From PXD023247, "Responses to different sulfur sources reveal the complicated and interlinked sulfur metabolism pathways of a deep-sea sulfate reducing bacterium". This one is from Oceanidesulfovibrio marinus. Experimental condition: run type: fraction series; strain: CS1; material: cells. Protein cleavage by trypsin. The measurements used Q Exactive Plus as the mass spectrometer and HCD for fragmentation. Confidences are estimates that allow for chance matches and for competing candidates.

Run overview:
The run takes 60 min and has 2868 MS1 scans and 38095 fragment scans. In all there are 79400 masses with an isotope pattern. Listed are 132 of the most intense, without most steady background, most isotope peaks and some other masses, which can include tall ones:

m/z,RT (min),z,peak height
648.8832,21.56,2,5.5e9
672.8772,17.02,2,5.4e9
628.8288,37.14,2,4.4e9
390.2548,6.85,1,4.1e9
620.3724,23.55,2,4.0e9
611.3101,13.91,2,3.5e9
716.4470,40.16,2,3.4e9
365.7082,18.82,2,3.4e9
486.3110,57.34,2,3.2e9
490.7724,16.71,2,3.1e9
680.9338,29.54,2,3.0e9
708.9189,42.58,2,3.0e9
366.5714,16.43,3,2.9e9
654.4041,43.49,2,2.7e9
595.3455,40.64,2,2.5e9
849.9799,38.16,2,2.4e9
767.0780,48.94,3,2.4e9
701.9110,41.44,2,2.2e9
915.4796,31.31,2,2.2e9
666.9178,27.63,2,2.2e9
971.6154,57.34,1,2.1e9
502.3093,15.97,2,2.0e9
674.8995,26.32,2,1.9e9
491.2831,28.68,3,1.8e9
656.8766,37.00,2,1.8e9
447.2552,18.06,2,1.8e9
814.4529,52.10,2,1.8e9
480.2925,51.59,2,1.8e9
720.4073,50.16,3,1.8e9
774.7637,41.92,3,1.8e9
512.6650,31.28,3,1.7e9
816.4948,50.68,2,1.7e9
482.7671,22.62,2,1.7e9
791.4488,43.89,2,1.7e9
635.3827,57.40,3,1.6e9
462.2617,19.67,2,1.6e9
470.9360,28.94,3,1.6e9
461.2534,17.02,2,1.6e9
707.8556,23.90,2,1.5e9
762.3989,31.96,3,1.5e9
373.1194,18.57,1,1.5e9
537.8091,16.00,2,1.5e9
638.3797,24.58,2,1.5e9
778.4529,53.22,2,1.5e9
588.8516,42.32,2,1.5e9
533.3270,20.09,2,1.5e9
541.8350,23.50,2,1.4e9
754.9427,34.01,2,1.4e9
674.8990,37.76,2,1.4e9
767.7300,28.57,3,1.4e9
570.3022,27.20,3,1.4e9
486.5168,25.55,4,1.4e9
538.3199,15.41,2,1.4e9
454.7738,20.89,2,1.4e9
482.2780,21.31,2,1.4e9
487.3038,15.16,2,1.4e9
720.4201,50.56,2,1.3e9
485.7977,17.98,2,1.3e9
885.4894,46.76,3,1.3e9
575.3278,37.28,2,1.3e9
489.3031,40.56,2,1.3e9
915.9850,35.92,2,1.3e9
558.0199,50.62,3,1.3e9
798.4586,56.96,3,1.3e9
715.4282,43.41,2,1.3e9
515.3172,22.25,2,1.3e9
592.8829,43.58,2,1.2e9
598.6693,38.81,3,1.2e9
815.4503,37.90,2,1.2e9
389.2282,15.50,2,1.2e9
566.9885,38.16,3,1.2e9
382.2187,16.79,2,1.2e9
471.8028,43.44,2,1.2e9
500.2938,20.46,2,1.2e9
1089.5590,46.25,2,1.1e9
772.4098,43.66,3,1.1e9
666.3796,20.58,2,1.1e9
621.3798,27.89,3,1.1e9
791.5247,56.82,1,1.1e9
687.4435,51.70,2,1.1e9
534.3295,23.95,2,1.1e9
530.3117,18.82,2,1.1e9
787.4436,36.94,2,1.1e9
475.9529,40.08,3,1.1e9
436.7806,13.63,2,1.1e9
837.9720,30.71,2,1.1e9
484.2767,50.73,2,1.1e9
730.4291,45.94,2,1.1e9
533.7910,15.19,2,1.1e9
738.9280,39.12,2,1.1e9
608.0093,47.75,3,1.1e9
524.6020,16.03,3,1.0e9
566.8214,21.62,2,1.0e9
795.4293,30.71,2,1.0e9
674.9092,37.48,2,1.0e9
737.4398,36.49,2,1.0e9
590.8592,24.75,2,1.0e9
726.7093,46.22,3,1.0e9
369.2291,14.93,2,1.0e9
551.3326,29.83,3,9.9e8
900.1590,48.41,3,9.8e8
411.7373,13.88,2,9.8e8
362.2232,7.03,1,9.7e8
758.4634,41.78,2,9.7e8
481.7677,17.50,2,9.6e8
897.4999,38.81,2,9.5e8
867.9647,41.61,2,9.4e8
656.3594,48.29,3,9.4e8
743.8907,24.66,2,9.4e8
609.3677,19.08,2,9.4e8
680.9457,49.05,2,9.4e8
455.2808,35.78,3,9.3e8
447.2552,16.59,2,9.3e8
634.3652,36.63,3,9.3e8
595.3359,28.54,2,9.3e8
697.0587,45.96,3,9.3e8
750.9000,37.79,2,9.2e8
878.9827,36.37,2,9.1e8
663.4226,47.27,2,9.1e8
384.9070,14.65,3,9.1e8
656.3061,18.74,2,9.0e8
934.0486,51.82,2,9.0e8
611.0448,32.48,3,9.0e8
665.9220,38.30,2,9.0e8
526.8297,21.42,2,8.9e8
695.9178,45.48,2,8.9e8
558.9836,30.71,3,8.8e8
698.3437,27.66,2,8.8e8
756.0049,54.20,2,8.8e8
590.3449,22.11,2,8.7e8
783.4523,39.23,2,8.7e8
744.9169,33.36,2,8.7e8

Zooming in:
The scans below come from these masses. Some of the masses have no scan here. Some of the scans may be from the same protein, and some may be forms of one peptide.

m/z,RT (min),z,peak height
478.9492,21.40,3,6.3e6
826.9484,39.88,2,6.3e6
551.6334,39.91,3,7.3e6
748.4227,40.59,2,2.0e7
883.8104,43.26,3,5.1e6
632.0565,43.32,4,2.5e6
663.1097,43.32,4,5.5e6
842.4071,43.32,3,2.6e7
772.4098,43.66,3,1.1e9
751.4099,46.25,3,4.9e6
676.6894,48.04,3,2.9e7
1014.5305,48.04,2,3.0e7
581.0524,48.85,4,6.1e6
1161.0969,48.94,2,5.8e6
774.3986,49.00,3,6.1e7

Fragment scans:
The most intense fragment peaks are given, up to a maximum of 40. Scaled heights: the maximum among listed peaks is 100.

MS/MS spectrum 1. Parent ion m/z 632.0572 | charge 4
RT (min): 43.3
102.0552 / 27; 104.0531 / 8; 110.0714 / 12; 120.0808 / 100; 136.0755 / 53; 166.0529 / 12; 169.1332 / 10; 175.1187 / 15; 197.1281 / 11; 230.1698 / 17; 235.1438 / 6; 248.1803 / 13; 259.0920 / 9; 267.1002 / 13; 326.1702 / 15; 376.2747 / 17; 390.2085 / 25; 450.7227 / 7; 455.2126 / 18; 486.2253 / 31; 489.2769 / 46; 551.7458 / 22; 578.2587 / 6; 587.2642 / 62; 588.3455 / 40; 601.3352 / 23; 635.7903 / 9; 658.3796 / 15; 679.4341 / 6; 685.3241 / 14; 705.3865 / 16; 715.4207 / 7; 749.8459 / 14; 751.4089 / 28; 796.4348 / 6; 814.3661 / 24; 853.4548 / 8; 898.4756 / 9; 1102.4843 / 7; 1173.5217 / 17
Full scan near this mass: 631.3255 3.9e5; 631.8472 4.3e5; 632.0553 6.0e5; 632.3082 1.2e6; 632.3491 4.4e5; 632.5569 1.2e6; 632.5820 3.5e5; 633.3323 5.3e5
Fragment annotation: 175.1187 y1+ +R, 390.2085 y3+ +SQ, 489.2769 y4+ +V, 588.3455 y5+ +V, 751.4089 y6+ +Y, 898.4756 y7+ +F, 486.2253 b7++, 1102.4843 b8+ +M, 551.7458 b8++, 1173.5217 b9+ +A, 587.2642 b9++, 635.7903 b10++ +P, 685.3241 b11++ +V, 749.8459 b12++ +E, 814.3661 b13++ +E, 578.2587 b9-H2O++, 169.1332 PV-CO internal, 197.1281 PV internal, 259.0920 EE internal, 326.1702 PVE internal, 455.2126 PVEE internal, 102.0552 imm(E), 104.0531 imm(M), 110.0714 imm(H), 120.0808 imm(F), 136.0755 imm(Y), 230.1698 tag ion
Peptide candidates:
- (+229.16)-EAGHTMDMAPVEEFYVVSQR (0.99)
Source protein: DUF4198 domain-containing protein (DQK91_18590, A0A6P1ZCS2)

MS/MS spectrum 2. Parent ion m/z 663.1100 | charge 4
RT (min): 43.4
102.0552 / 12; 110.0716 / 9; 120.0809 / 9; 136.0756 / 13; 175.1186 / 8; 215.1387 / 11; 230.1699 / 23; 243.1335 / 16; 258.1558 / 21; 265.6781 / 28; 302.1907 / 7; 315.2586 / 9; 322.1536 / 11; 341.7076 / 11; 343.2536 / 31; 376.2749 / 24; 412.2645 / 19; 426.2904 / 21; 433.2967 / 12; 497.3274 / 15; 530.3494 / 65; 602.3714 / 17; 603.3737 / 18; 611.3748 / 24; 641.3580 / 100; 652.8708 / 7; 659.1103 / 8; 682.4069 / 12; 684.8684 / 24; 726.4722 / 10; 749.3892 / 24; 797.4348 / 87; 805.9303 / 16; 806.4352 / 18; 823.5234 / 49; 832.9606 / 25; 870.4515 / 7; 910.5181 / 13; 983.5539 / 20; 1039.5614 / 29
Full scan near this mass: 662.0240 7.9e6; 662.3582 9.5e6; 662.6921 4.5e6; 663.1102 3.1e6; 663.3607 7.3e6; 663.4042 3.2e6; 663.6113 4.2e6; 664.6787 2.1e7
Fragment annotation: 376.2749 y1+ +K(+229.16), 433.2967 y2+ +G, 530.3494 y3+ +P, 265.6781 y3++, 726.4722 y5+ +PV, 823.5234 y6+ +P, 412.2645 y6++, 684.8684 y10++, 749.3892 y11++ +E, 805.9303 y12++ +I, 870.4515 y13++ +E, 426.2904 b2+ +(+229.16)-PV, 497.3274 b3+ +A, 611.3748 b4+ +N, 682.4069 b5+ +A, 797.4348 b6+ +D, 910.5181 b7+ +L, 1039.5614 b8+ +E, 652.8708 y10-CH4SO++, 215.1387 LE-CO internal, 243.1335 LE internal, 102.0552 imm(E), 110.0716 imm(H), 120.0809 imm(F), 230.1699 tag ion, 806.4352 y12++ 13C
Peptide candidates:
- (+229.16)-PVANADLEIEFM(+15.99)NHPPVPGK(+229.16) (0.98)
Source protein: DUF4198 domain-containing protein (DQK91_18590, A0A6P1ZCS2)

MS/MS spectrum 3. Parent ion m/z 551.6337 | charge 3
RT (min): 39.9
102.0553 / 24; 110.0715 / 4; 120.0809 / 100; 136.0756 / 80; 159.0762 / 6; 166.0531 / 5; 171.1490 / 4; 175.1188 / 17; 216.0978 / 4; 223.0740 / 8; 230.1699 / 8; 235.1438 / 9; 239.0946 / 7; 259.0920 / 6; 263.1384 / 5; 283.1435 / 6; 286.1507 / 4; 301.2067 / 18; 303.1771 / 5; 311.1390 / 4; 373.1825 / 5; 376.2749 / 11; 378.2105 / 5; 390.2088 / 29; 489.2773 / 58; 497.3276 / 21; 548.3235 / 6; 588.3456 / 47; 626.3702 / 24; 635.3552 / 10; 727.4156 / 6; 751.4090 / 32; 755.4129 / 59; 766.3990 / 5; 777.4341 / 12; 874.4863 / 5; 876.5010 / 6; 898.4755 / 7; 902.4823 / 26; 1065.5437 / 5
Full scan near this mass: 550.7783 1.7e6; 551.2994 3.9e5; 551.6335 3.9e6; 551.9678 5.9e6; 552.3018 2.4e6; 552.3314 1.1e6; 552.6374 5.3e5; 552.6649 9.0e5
Relative to scan 1, this peptide measures about 872.32 Da lighter. The peaks in common include scan 1's y1+, y3+, y4+, y5+, y6+ and y7+. Moved by the same mass: that scan's b9+ to 301.2067 (b1+ here).
Fragment annotation: 175.1188 y1+ +R, 303.1771 y2+ +Q, 390.2088 y3+ +S, 489.2773 y4+ +V, 588.3456 y5+ +V, 751.4090 y6+ +Y, 898.4755 y7+ +F, 301.2067 b1+ +(+229.16)-A, 497.3276 b3+ +PV, 626.3702 b4+ +E, 755.4129 b5+ +E, 902.4823 b6+ +F, 1065.5437 b7+ +Y, 286.1507 y2-NH3+, 373.1825 y3-NH3+, 727.4156 a5+, 874.4863 a6+, 216.0978 SQ internal, 235.1438 YV-CO internal, 259.0920 EE internal, 263.1384 YV internal, 283.1435 FY-CO internal, 311.1390 FY internal, 102.0553 imm(E), 120.0809 imm(F), 136.0756 imm(Y), 230.1699 tag ion
Peptide candidates:
- (+229.16)-APVEEFYVVSQR (0.99)
Source protein: DUF4198 domain-containing protein (DQK91_18590, A0A6P1ZCS2)

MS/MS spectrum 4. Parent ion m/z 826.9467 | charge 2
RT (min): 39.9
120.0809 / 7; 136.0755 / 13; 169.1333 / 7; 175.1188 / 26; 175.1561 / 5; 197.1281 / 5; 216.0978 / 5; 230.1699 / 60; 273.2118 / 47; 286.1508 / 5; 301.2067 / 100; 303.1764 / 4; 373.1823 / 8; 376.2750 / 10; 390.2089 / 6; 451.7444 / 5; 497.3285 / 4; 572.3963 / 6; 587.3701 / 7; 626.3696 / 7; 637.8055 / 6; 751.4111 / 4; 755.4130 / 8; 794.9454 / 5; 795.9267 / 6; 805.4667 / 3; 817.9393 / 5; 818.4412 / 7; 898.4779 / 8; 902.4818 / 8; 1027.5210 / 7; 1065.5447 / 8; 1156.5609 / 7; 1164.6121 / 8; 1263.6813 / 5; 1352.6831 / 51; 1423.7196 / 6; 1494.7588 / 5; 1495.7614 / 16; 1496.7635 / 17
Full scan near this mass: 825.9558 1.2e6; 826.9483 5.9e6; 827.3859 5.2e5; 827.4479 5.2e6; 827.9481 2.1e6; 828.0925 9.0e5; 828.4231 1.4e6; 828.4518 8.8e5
The same neutral mass as scan 3, in a different charge state and at about the same time. The peaks in common include that scan's b5+, b6+, b7+, y1+, y2+, y3+, y6+ and y7+.
Fragment annotation: 175.1188 y1+ +R, 303.1764 y2+ +Q, 390.2089 y3+ +S, 751.4111 y6+ +YVV, 898.4779 y7+ +F, 1027.5210 y8+ +E, 1156.5609 y9+ +E, 1352.6831 y11+ +PV, 301.2067 b1+ +(+229.16)-A, 497.3285 b3+ +PV, 626.3696 b4+ +E, 755.4130 b5+ +E, 902.4818 b6+ +F, 1065.5447 b7+ +Y, 1164.6121 b8+ +V, 1263.6813 b9+ +V, 286.1508 y2-NH3+, 373.1823 y3-NH3+, 273.2118 a1+, 817.9393 p-H2O++, 169.1333 PV-CO internal, 197.1281 PV internal, 216.0978 SQ internal, 120.0809 imm(F), 136.0755 imm(Y), 230.1699 tag ion, 818.4412 p-H2O++ 13C
Peptide candidates:
- (+229.16)-APVEEFYVVSQR (0.99)
Source protein: DUF4198 domain-containing protein (DQK91_18590, A0A6P1ZCS2)

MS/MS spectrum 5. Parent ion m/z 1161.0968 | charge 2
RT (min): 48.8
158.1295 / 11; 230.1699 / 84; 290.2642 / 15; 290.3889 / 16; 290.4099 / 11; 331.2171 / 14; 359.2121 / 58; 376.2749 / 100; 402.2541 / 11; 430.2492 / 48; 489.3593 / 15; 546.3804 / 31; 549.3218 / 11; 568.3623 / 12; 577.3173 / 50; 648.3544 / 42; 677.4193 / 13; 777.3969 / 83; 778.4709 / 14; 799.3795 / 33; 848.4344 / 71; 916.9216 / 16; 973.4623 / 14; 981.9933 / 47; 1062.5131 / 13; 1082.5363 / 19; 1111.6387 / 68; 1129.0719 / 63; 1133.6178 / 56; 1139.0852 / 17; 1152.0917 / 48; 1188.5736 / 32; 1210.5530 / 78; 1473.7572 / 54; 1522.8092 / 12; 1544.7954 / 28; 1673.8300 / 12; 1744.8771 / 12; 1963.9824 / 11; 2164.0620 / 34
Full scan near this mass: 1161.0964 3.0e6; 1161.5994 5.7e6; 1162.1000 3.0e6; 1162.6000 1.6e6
Fragment annotation: 376.2749 y1+ +K(+229.16), 489.3593 y2+ +I, 546.3804 y3+ +G, 677.4193 y4+ +M, 778.4709 y5+ +T, 1111.6387 y8+ +SFV, 1473.7572 y11+ +PQD(+21.98), 1544.7954 y12+ +A, 1673.8300 y13+ +E, 1744.8771 y14+ +A, 981.9933 y16++ +AF, 359.2121 b1+ +(+229.16)-E, 430.2492 b2+ +A, 577.3173 b3+ +F, 648.3544 b4+ +A, 777.3969 b5+ +E, 848.4344 b6+ +A, 1210.5530 b9+ +PQD(+21.98), 331.2171 a1+, 402.2541 a2+, 549.3218 a3+, 1152.0917 p-H2O++, 230.1699 tag ion
Peptide candidates:
- (+229.16)-EAFAEAPQDSFVTMGIK(+229.16) plus a sodium ion in place of a proton (+21.982 Da), site not determined (0.90)
Source protein: DUF4198 domain-containing protein (DQK91_18590, A0A6P1ZCS2)

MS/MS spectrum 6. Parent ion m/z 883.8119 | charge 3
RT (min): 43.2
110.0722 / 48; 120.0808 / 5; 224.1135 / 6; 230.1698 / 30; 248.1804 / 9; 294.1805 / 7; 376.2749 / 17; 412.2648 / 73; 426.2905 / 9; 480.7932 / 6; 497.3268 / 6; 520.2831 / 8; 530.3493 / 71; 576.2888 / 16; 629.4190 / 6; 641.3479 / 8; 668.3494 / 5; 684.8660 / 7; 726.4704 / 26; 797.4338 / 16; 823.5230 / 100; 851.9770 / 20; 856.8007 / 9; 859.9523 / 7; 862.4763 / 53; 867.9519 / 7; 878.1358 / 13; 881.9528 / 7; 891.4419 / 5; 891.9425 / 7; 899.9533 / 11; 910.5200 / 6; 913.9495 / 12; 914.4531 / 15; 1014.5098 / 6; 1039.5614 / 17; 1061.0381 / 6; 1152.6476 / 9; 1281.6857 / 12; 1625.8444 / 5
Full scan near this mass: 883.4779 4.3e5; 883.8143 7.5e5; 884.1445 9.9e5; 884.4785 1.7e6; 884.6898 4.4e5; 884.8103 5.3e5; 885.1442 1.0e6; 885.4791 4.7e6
The same neutral mass as scan 2, in a different charge state and at about the same time. Recurring here: scan 2's b7+, b8+, y1+, y3+, y5+, y6+, y6++ and y10++.
Fragment annotation: 376.2749 y1+ +K(+229.16), 530.3493 y3+ +PG, 629.4190 y4+ +V, 726.4704 y5+ +P, 823.5230 y6+ +P, 412.2648 y6++, 480.7932 y7++ +H, 684.8660 y10++ +FM(+15.99)N, 426.2905 b2+ +(+229.16)-PV, 497.3268 b3+ +A, 797.4338 b6+ +NAD, 910.5200 b7+ +L, 1039.5614 b8+ +E, 1152.6476 b9+ +I, 1281.6857 b10+ +E, 913.9495 b14++, 1625.8444 b13-CH4SO+, 862.4763 p-CH4SO+++, 878.1358 p-NH3+++, 294.1805 PPV internal, 110.0722 imm(H), 120.0808 imm(F), 230.1698 tag ion, 914.4531 b14++ 13C
Peptide candidates:
- (+229.16)-PVANADLEIEFM(+15.99)NHPPVPGK(+229.16) (0.99)
Source protein: DUF4198 domain-containing protein (DQK91_18590, A0A6P1ZCS2)

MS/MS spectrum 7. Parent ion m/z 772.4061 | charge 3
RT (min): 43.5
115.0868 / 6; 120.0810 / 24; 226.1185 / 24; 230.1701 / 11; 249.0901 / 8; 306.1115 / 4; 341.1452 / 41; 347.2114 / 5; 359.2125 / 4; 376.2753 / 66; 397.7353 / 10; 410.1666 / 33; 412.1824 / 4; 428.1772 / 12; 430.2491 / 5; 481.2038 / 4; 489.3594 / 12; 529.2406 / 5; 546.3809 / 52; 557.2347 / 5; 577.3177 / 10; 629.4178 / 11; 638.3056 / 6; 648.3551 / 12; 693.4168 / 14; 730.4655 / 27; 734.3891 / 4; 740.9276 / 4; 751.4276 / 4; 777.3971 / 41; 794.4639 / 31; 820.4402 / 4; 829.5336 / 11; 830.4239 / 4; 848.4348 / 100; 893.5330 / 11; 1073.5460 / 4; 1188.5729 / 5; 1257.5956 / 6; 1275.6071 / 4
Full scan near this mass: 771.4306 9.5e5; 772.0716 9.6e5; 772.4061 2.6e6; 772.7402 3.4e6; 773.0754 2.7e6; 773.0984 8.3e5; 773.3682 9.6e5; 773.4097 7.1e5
Compared with scan 5, this peptide measures about 5.98 Da lighter. Recurring here: scan 5's b2+, b3+, b4+, b5+, b6+, y1+, y2+ and y3+.
Fragment annotation: 376.2753 y1+ +K(+229.16), 489.3594 y2+ +I, 546.3809 y3+ +G, 693.4168 y4+ +M(+15.99), 347.2114 y4++, 794.4639 y5+ +T, 397.7353 y5++, 893.5330 y6+ +V, 734.3891 y11++, 359.2125 b1+ +(+229.16)-E, 430.2491 b2+ +A, 577.3177 b3+ +F, 648.3551 b4+ +A, 777.3971 b5+ +E, 848.4348 b6+ +A, 1073.5460 b8+ +PQ, 1188.5729 b9+ +D, 1275.6071 b10+ +S, 629.4178 y4-CH4SO+, 730.4655 y5-CH4SO+, 829.5336 y6-CH4SO+, 830.4239 b6-H2O+, 1257.5956 b10-H2O+, 820.4402 a6+, 226.1185 PQ internal, 249.0901 TM(+15.99) internal, 306.1115 TM(+15.99)G internal, 341.1452 PQD internal, 412.1824 APQD internal, 428.1772 PQDS internal, 120.0810 imm(F), 230.1701 tag ion
Peptide candidates:
- (+229.16)-EAFAEAPQDSFVTM(+15.99)GIK(+229.16) (0.99)
Source protein: DUF4198 domain-containing protein (DQK91_18590, A0A6P1ZCS2)

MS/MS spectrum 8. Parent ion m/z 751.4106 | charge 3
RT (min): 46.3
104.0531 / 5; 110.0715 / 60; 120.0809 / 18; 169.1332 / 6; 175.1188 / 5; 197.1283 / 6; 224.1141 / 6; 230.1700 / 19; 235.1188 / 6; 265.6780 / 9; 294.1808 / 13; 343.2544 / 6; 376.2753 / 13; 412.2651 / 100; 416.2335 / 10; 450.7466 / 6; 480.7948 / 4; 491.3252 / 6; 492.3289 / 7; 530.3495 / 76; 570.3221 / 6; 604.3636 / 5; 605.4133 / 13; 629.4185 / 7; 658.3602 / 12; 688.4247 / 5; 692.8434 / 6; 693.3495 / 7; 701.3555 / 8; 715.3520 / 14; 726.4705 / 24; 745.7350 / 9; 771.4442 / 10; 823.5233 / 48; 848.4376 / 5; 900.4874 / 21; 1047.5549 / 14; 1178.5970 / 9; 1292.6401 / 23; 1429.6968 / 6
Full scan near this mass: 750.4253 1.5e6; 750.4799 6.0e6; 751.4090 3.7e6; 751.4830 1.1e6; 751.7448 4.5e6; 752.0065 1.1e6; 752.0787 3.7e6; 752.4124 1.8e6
Against scan 2, this peptide measures about 397.20 Da lighter. The peaks in common include scan 2's y1+, y3+, y3++, y5+, y6+ and y6++.
Fragment annotation: 376.2753 y1+ +K(+229.16), 530.3495 y3+ +PG, 265.6780 y3++, 629.4185 y4+ +V, 726.4705 y5+ +P, 823.5233 y6+ +P, 412.2651 y6++, 480.7948 y7++ +H, 416.2335 b2+ +(+229.16)-AD, 658.3602 b4+ +LE, 771.4442 b5+ +I, 900.4874 b6+ +E, 1047.5549 b7+ +F, 1178.5970 b8+ +M, 1292.6401 b9+ +N, 1429.6968 b10+ +H, 715.3520 b10++, 745.7350 p-NH3+++, 169.1332 PV-CO internal, 197.1283 PV internal, 235.1188 HP internal, 294.1808 PPV internal, 104.0531 imm(M), 110.0715 imm(H), 120.0809 imm(F), 230.1700 tag ion
Peptide candidates:
- (+229.16)-ADLEIEFMNHPPVPGK(+229.16) (0.99)
Source protein: DUF4198 domain-containing protein (DQK91_18590, A0A6P1ZCS2)

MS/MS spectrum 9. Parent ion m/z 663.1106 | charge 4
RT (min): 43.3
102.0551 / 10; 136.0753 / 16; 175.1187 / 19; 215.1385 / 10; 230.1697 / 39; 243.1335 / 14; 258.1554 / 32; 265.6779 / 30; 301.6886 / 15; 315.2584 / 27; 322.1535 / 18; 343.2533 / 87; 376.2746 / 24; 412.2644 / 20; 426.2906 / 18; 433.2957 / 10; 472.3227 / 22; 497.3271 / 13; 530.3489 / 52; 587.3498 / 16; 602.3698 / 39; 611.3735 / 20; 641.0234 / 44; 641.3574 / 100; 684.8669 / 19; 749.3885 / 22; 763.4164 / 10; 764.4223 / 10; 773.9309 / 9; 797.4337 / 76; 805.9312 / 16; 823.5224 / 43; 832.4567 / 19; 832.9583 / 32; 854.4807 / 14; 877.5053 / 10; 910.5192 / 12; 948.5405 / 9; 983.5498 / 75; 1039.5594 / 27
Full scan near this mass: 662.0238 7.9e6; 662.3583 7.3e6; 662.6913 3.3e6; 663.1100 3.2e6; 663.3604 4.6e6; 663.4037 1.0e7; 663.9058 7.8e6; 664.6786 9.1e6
Same neutral mass as scan 6, at another charge and at about the same time. Shared peaks include that scan's b6+, b7+, b8+, y1+, y3+, y6+, y6++ and y10++.
Fragment annotation: 376.2746 y1+ +K(+229.16), 433.2957 y2+ +G, 530.3489 y3+ +P, 265.6779 y3++, 823.5224 y6+ +PPV, 412.2644 y6++, 684.8669 y10++, 749.3885 y11++ +E, 805.9312 y12++ +I, 426.2906 b2+ +(+229.16)-PV, 497.3271 b3+ +A, 611.3735 b4+ +N, 797.4337 b6+ +AD, 910.5192 b7+ +L, 1039.5594 b8+ +E, 773.9309 y12-CH4SO++, 102.0551 imm(E), 230.1697 tag ion
Peptide candidates:
- (+229.16)-PVANADLEIEFM(+15.99)NHPPVPGK(+229.16) (0.98)
Source protein: DUF4198 domain-containing protein (DQK91_18590, A0A6P1ZCS2)

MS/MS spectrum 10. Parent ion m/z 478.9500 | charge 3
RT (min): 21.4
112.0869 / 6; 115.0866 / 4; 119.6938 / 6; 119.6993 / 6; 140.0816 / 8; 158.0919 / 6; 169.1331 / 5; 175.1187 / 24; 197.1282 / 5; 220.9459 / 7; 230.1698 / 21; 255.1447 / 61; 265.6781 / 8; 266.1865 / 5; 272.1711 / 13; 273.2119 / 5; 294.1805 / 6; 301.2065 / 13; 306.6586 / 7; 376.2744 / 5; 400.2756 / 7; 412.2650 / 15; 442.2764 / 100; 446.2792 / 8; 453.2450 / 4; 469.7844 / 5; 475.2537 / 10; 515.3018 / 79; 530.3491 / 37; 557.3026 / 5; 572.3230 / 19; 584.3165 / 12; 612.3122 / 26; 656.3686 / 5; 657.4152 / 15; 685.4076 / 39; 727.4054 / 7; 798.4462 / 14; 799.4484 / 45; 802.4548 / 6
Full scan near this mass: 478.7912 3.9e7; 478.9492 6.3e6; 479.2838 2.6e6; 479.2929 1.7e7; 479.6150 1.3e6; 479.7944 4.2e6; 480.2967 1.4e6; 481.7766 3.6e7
Against scan 8, this peptide measures about 817.38 Da lighter. The peaks in common include scan 8's y1+, y3+, y3++ and y6++. Moved by the same mass, divided by the ion's charge: scan 8's b9+ to 475.2537 (b2+ here), b10+ to 612.3122 (b3+ here), b10++ to 306.6586 (b3++ here).
Fragment annotation: 376.2744 y1+ +K(+229.16), 530.3491 y3+ +PG, 265.6781 y3++, 412.2650 y6++ +PPV, 475.2537 b2+ +(+229.16)-MN, 612.3122 b3+ +H, 306.6586 b3++, 453.2450 b6++ +PPV, 584.3165 a3+, 230.1698 tag ion
Peptide candidates:
- (+229.16)-MNHPPVPGK(+229.16) (0.85)
- other (0.15)
Source protein: DUF4198 domain-containing protein (DQK91_18590, A0A6P1ZCS2)

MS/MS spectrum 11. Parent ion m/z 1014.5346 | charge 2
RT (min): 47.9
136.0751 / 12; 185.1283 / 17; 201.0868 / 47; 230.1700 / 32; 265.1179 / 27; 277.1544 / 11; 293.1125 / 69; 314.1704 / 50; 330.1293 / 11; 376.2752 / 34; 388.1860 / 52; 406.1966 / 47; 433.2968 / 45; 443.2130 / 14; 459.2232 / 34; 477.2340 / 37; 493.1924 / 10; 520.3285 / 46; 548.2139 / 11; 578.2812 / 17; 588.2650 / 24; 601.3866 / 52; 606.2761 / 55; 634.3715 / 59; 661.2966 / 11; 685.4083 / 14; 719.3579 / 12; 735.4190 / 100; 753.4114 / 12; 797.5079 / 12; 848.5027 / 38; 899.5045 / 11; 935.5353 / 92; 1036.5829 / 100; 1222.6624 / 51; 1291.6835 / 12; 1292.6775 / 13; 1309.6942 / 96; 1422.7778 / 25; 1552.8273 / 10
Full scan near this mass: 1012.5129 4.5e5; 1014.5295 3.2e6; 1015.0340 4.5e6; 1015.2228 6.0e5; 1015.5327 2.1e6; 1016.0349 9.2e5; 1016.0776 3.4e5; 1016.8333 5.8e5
Fragment annotation: 376.2752 y1+ +K(+229.16), 433.2968 y2+ +G, 520.3285 y3+ +S, 634.3715 y4+ +N, 735.4190 y5+ +T, 848.5027 y6+ +L, 935.5353 y7+ +S, 1036.5829 y8+ +T, 1222.6624 y9+ +W, 1309.6942 y10+ +S, 1422.7778 y11+ +I, 293.1125 b2+ +EY, 406.1966 b3+ +L, 477.2340 b4+ +A, 606.2761 b5+ +E, 719.3579 b6+ +I, 1291.6835 y10-H2O+, 1292.6775 y10-NH3+, 388.1860 b3-H2O+, 459.2232 b4-H2O+, 588.2650 b5-H2O+, 265.1179 a2+, 578.2812 a5+, 185.1283 LA internal, 201.0868 AE internal, 277.1544 YL internal, 314.1704 LAE internal, 136.0751 imm(Y), 230.1700 tag ion
Peptide candidates:
- EYLAEISWTSLTNSGK(+229.16) (0.90)
Source protein: DUF4198 domain-containing protein (DQK91_18590, A0A6P1ZCS2)

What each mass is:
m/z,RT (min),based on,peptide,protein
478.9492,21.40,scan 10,(+229.16)-MNHPPVPGK(+229.16),DUF4198 domain-containing protein (A0A6P1ZCS2)
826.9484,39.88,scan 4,(+229.16)-APVEEFYVVSQR,DUF4198 domain-containing protein (A0A6P1ZCS2)
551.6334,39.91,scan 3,(+229.16)-APVEEFYVVSQR,DUF4198 domain-containing protein (A0A6P1ZCS2)
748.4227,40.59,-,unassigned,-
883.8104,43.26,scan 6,(+229.16)-PVANADLEIEFM(+15.99)NHPPVPGK(+229.16),DUF4198 domain-containing protein (A0A6P1ZCS2)
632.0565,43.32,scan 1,(+229.16)-EAGHTMDMAPVEEFYVVSQR,DUF4198 domain-containing protein (A0A6P1ZCS2)
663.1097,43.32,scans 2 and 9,(+229.16)-PVANADLEIEFM(+15.99)NHPPVPGK(+229.16),DUF4198 domain-containing protein (A0A6P1ZCS2)
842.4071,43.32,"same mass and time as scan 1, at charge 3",(+229.16)-EAGHTMDMAPVEEFYVVSQR,DUF4198 domain-containing protein (A0A6P1ZCS2)
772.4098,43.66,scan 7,(+229.16)-EAFAEAPQDSFVTM(+15.99)GIK(+229.16),DUF4198 domain-containing protein (A0A6P1ZCS2)
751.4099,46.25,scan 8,(+229.16)-ADLEIEFMNHPPVPGK(+229.16),DUF4198 domain-containing protein (A0A6P1ZCS2)
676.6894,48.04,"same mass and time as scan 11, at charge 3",EYLAEISWTSLTNSGK(+229.16),DUF4198 domain-containing protein (A0A6P1ZCS2)
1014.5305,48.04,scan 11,EYLAEISWTSLTNSGK(+229.16),DUF4198 domain-containing protein (A0A6P1ZCS2)
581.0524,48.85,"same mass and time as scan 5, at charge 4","(+229.16)-EAFAEAPQDSFVTMGIK(+229.16), carrying a sodium ion in place of a proton (+21.982 Da) at an undetermined site",DUF4198 domain-containing protein (A0A6P1ZCS2)
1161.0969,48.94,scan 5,(+229.16)-EAFAEAPQDSFVTMGIK(+229.16) with a sodium ion in place of a proton (+21.982 Da); the site is not settled,DUF4198 domain-containing protein (A0A6P1ZCS2)
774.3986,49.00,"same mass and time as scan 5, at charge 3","(+229.16)-EAFAEAPQDSFVTMGIK(+229.16), carrying a sodium ion in place of a proton (+21.982 Da) at an undetermined site",DUF4198 domain-containing protein (A0A6P1ZCS2)

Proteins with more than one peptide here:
- Scans 1, 2, 3, 4, 5, 6, 7, 8, 9, 10 and 11: 7 peptides of DUF4198 domain-containing protein (DQK91_18590, A0A6P1ZCS2). These scans cover residues 49-68, 81-96, 183-202 and 208-224 of its 273 residues.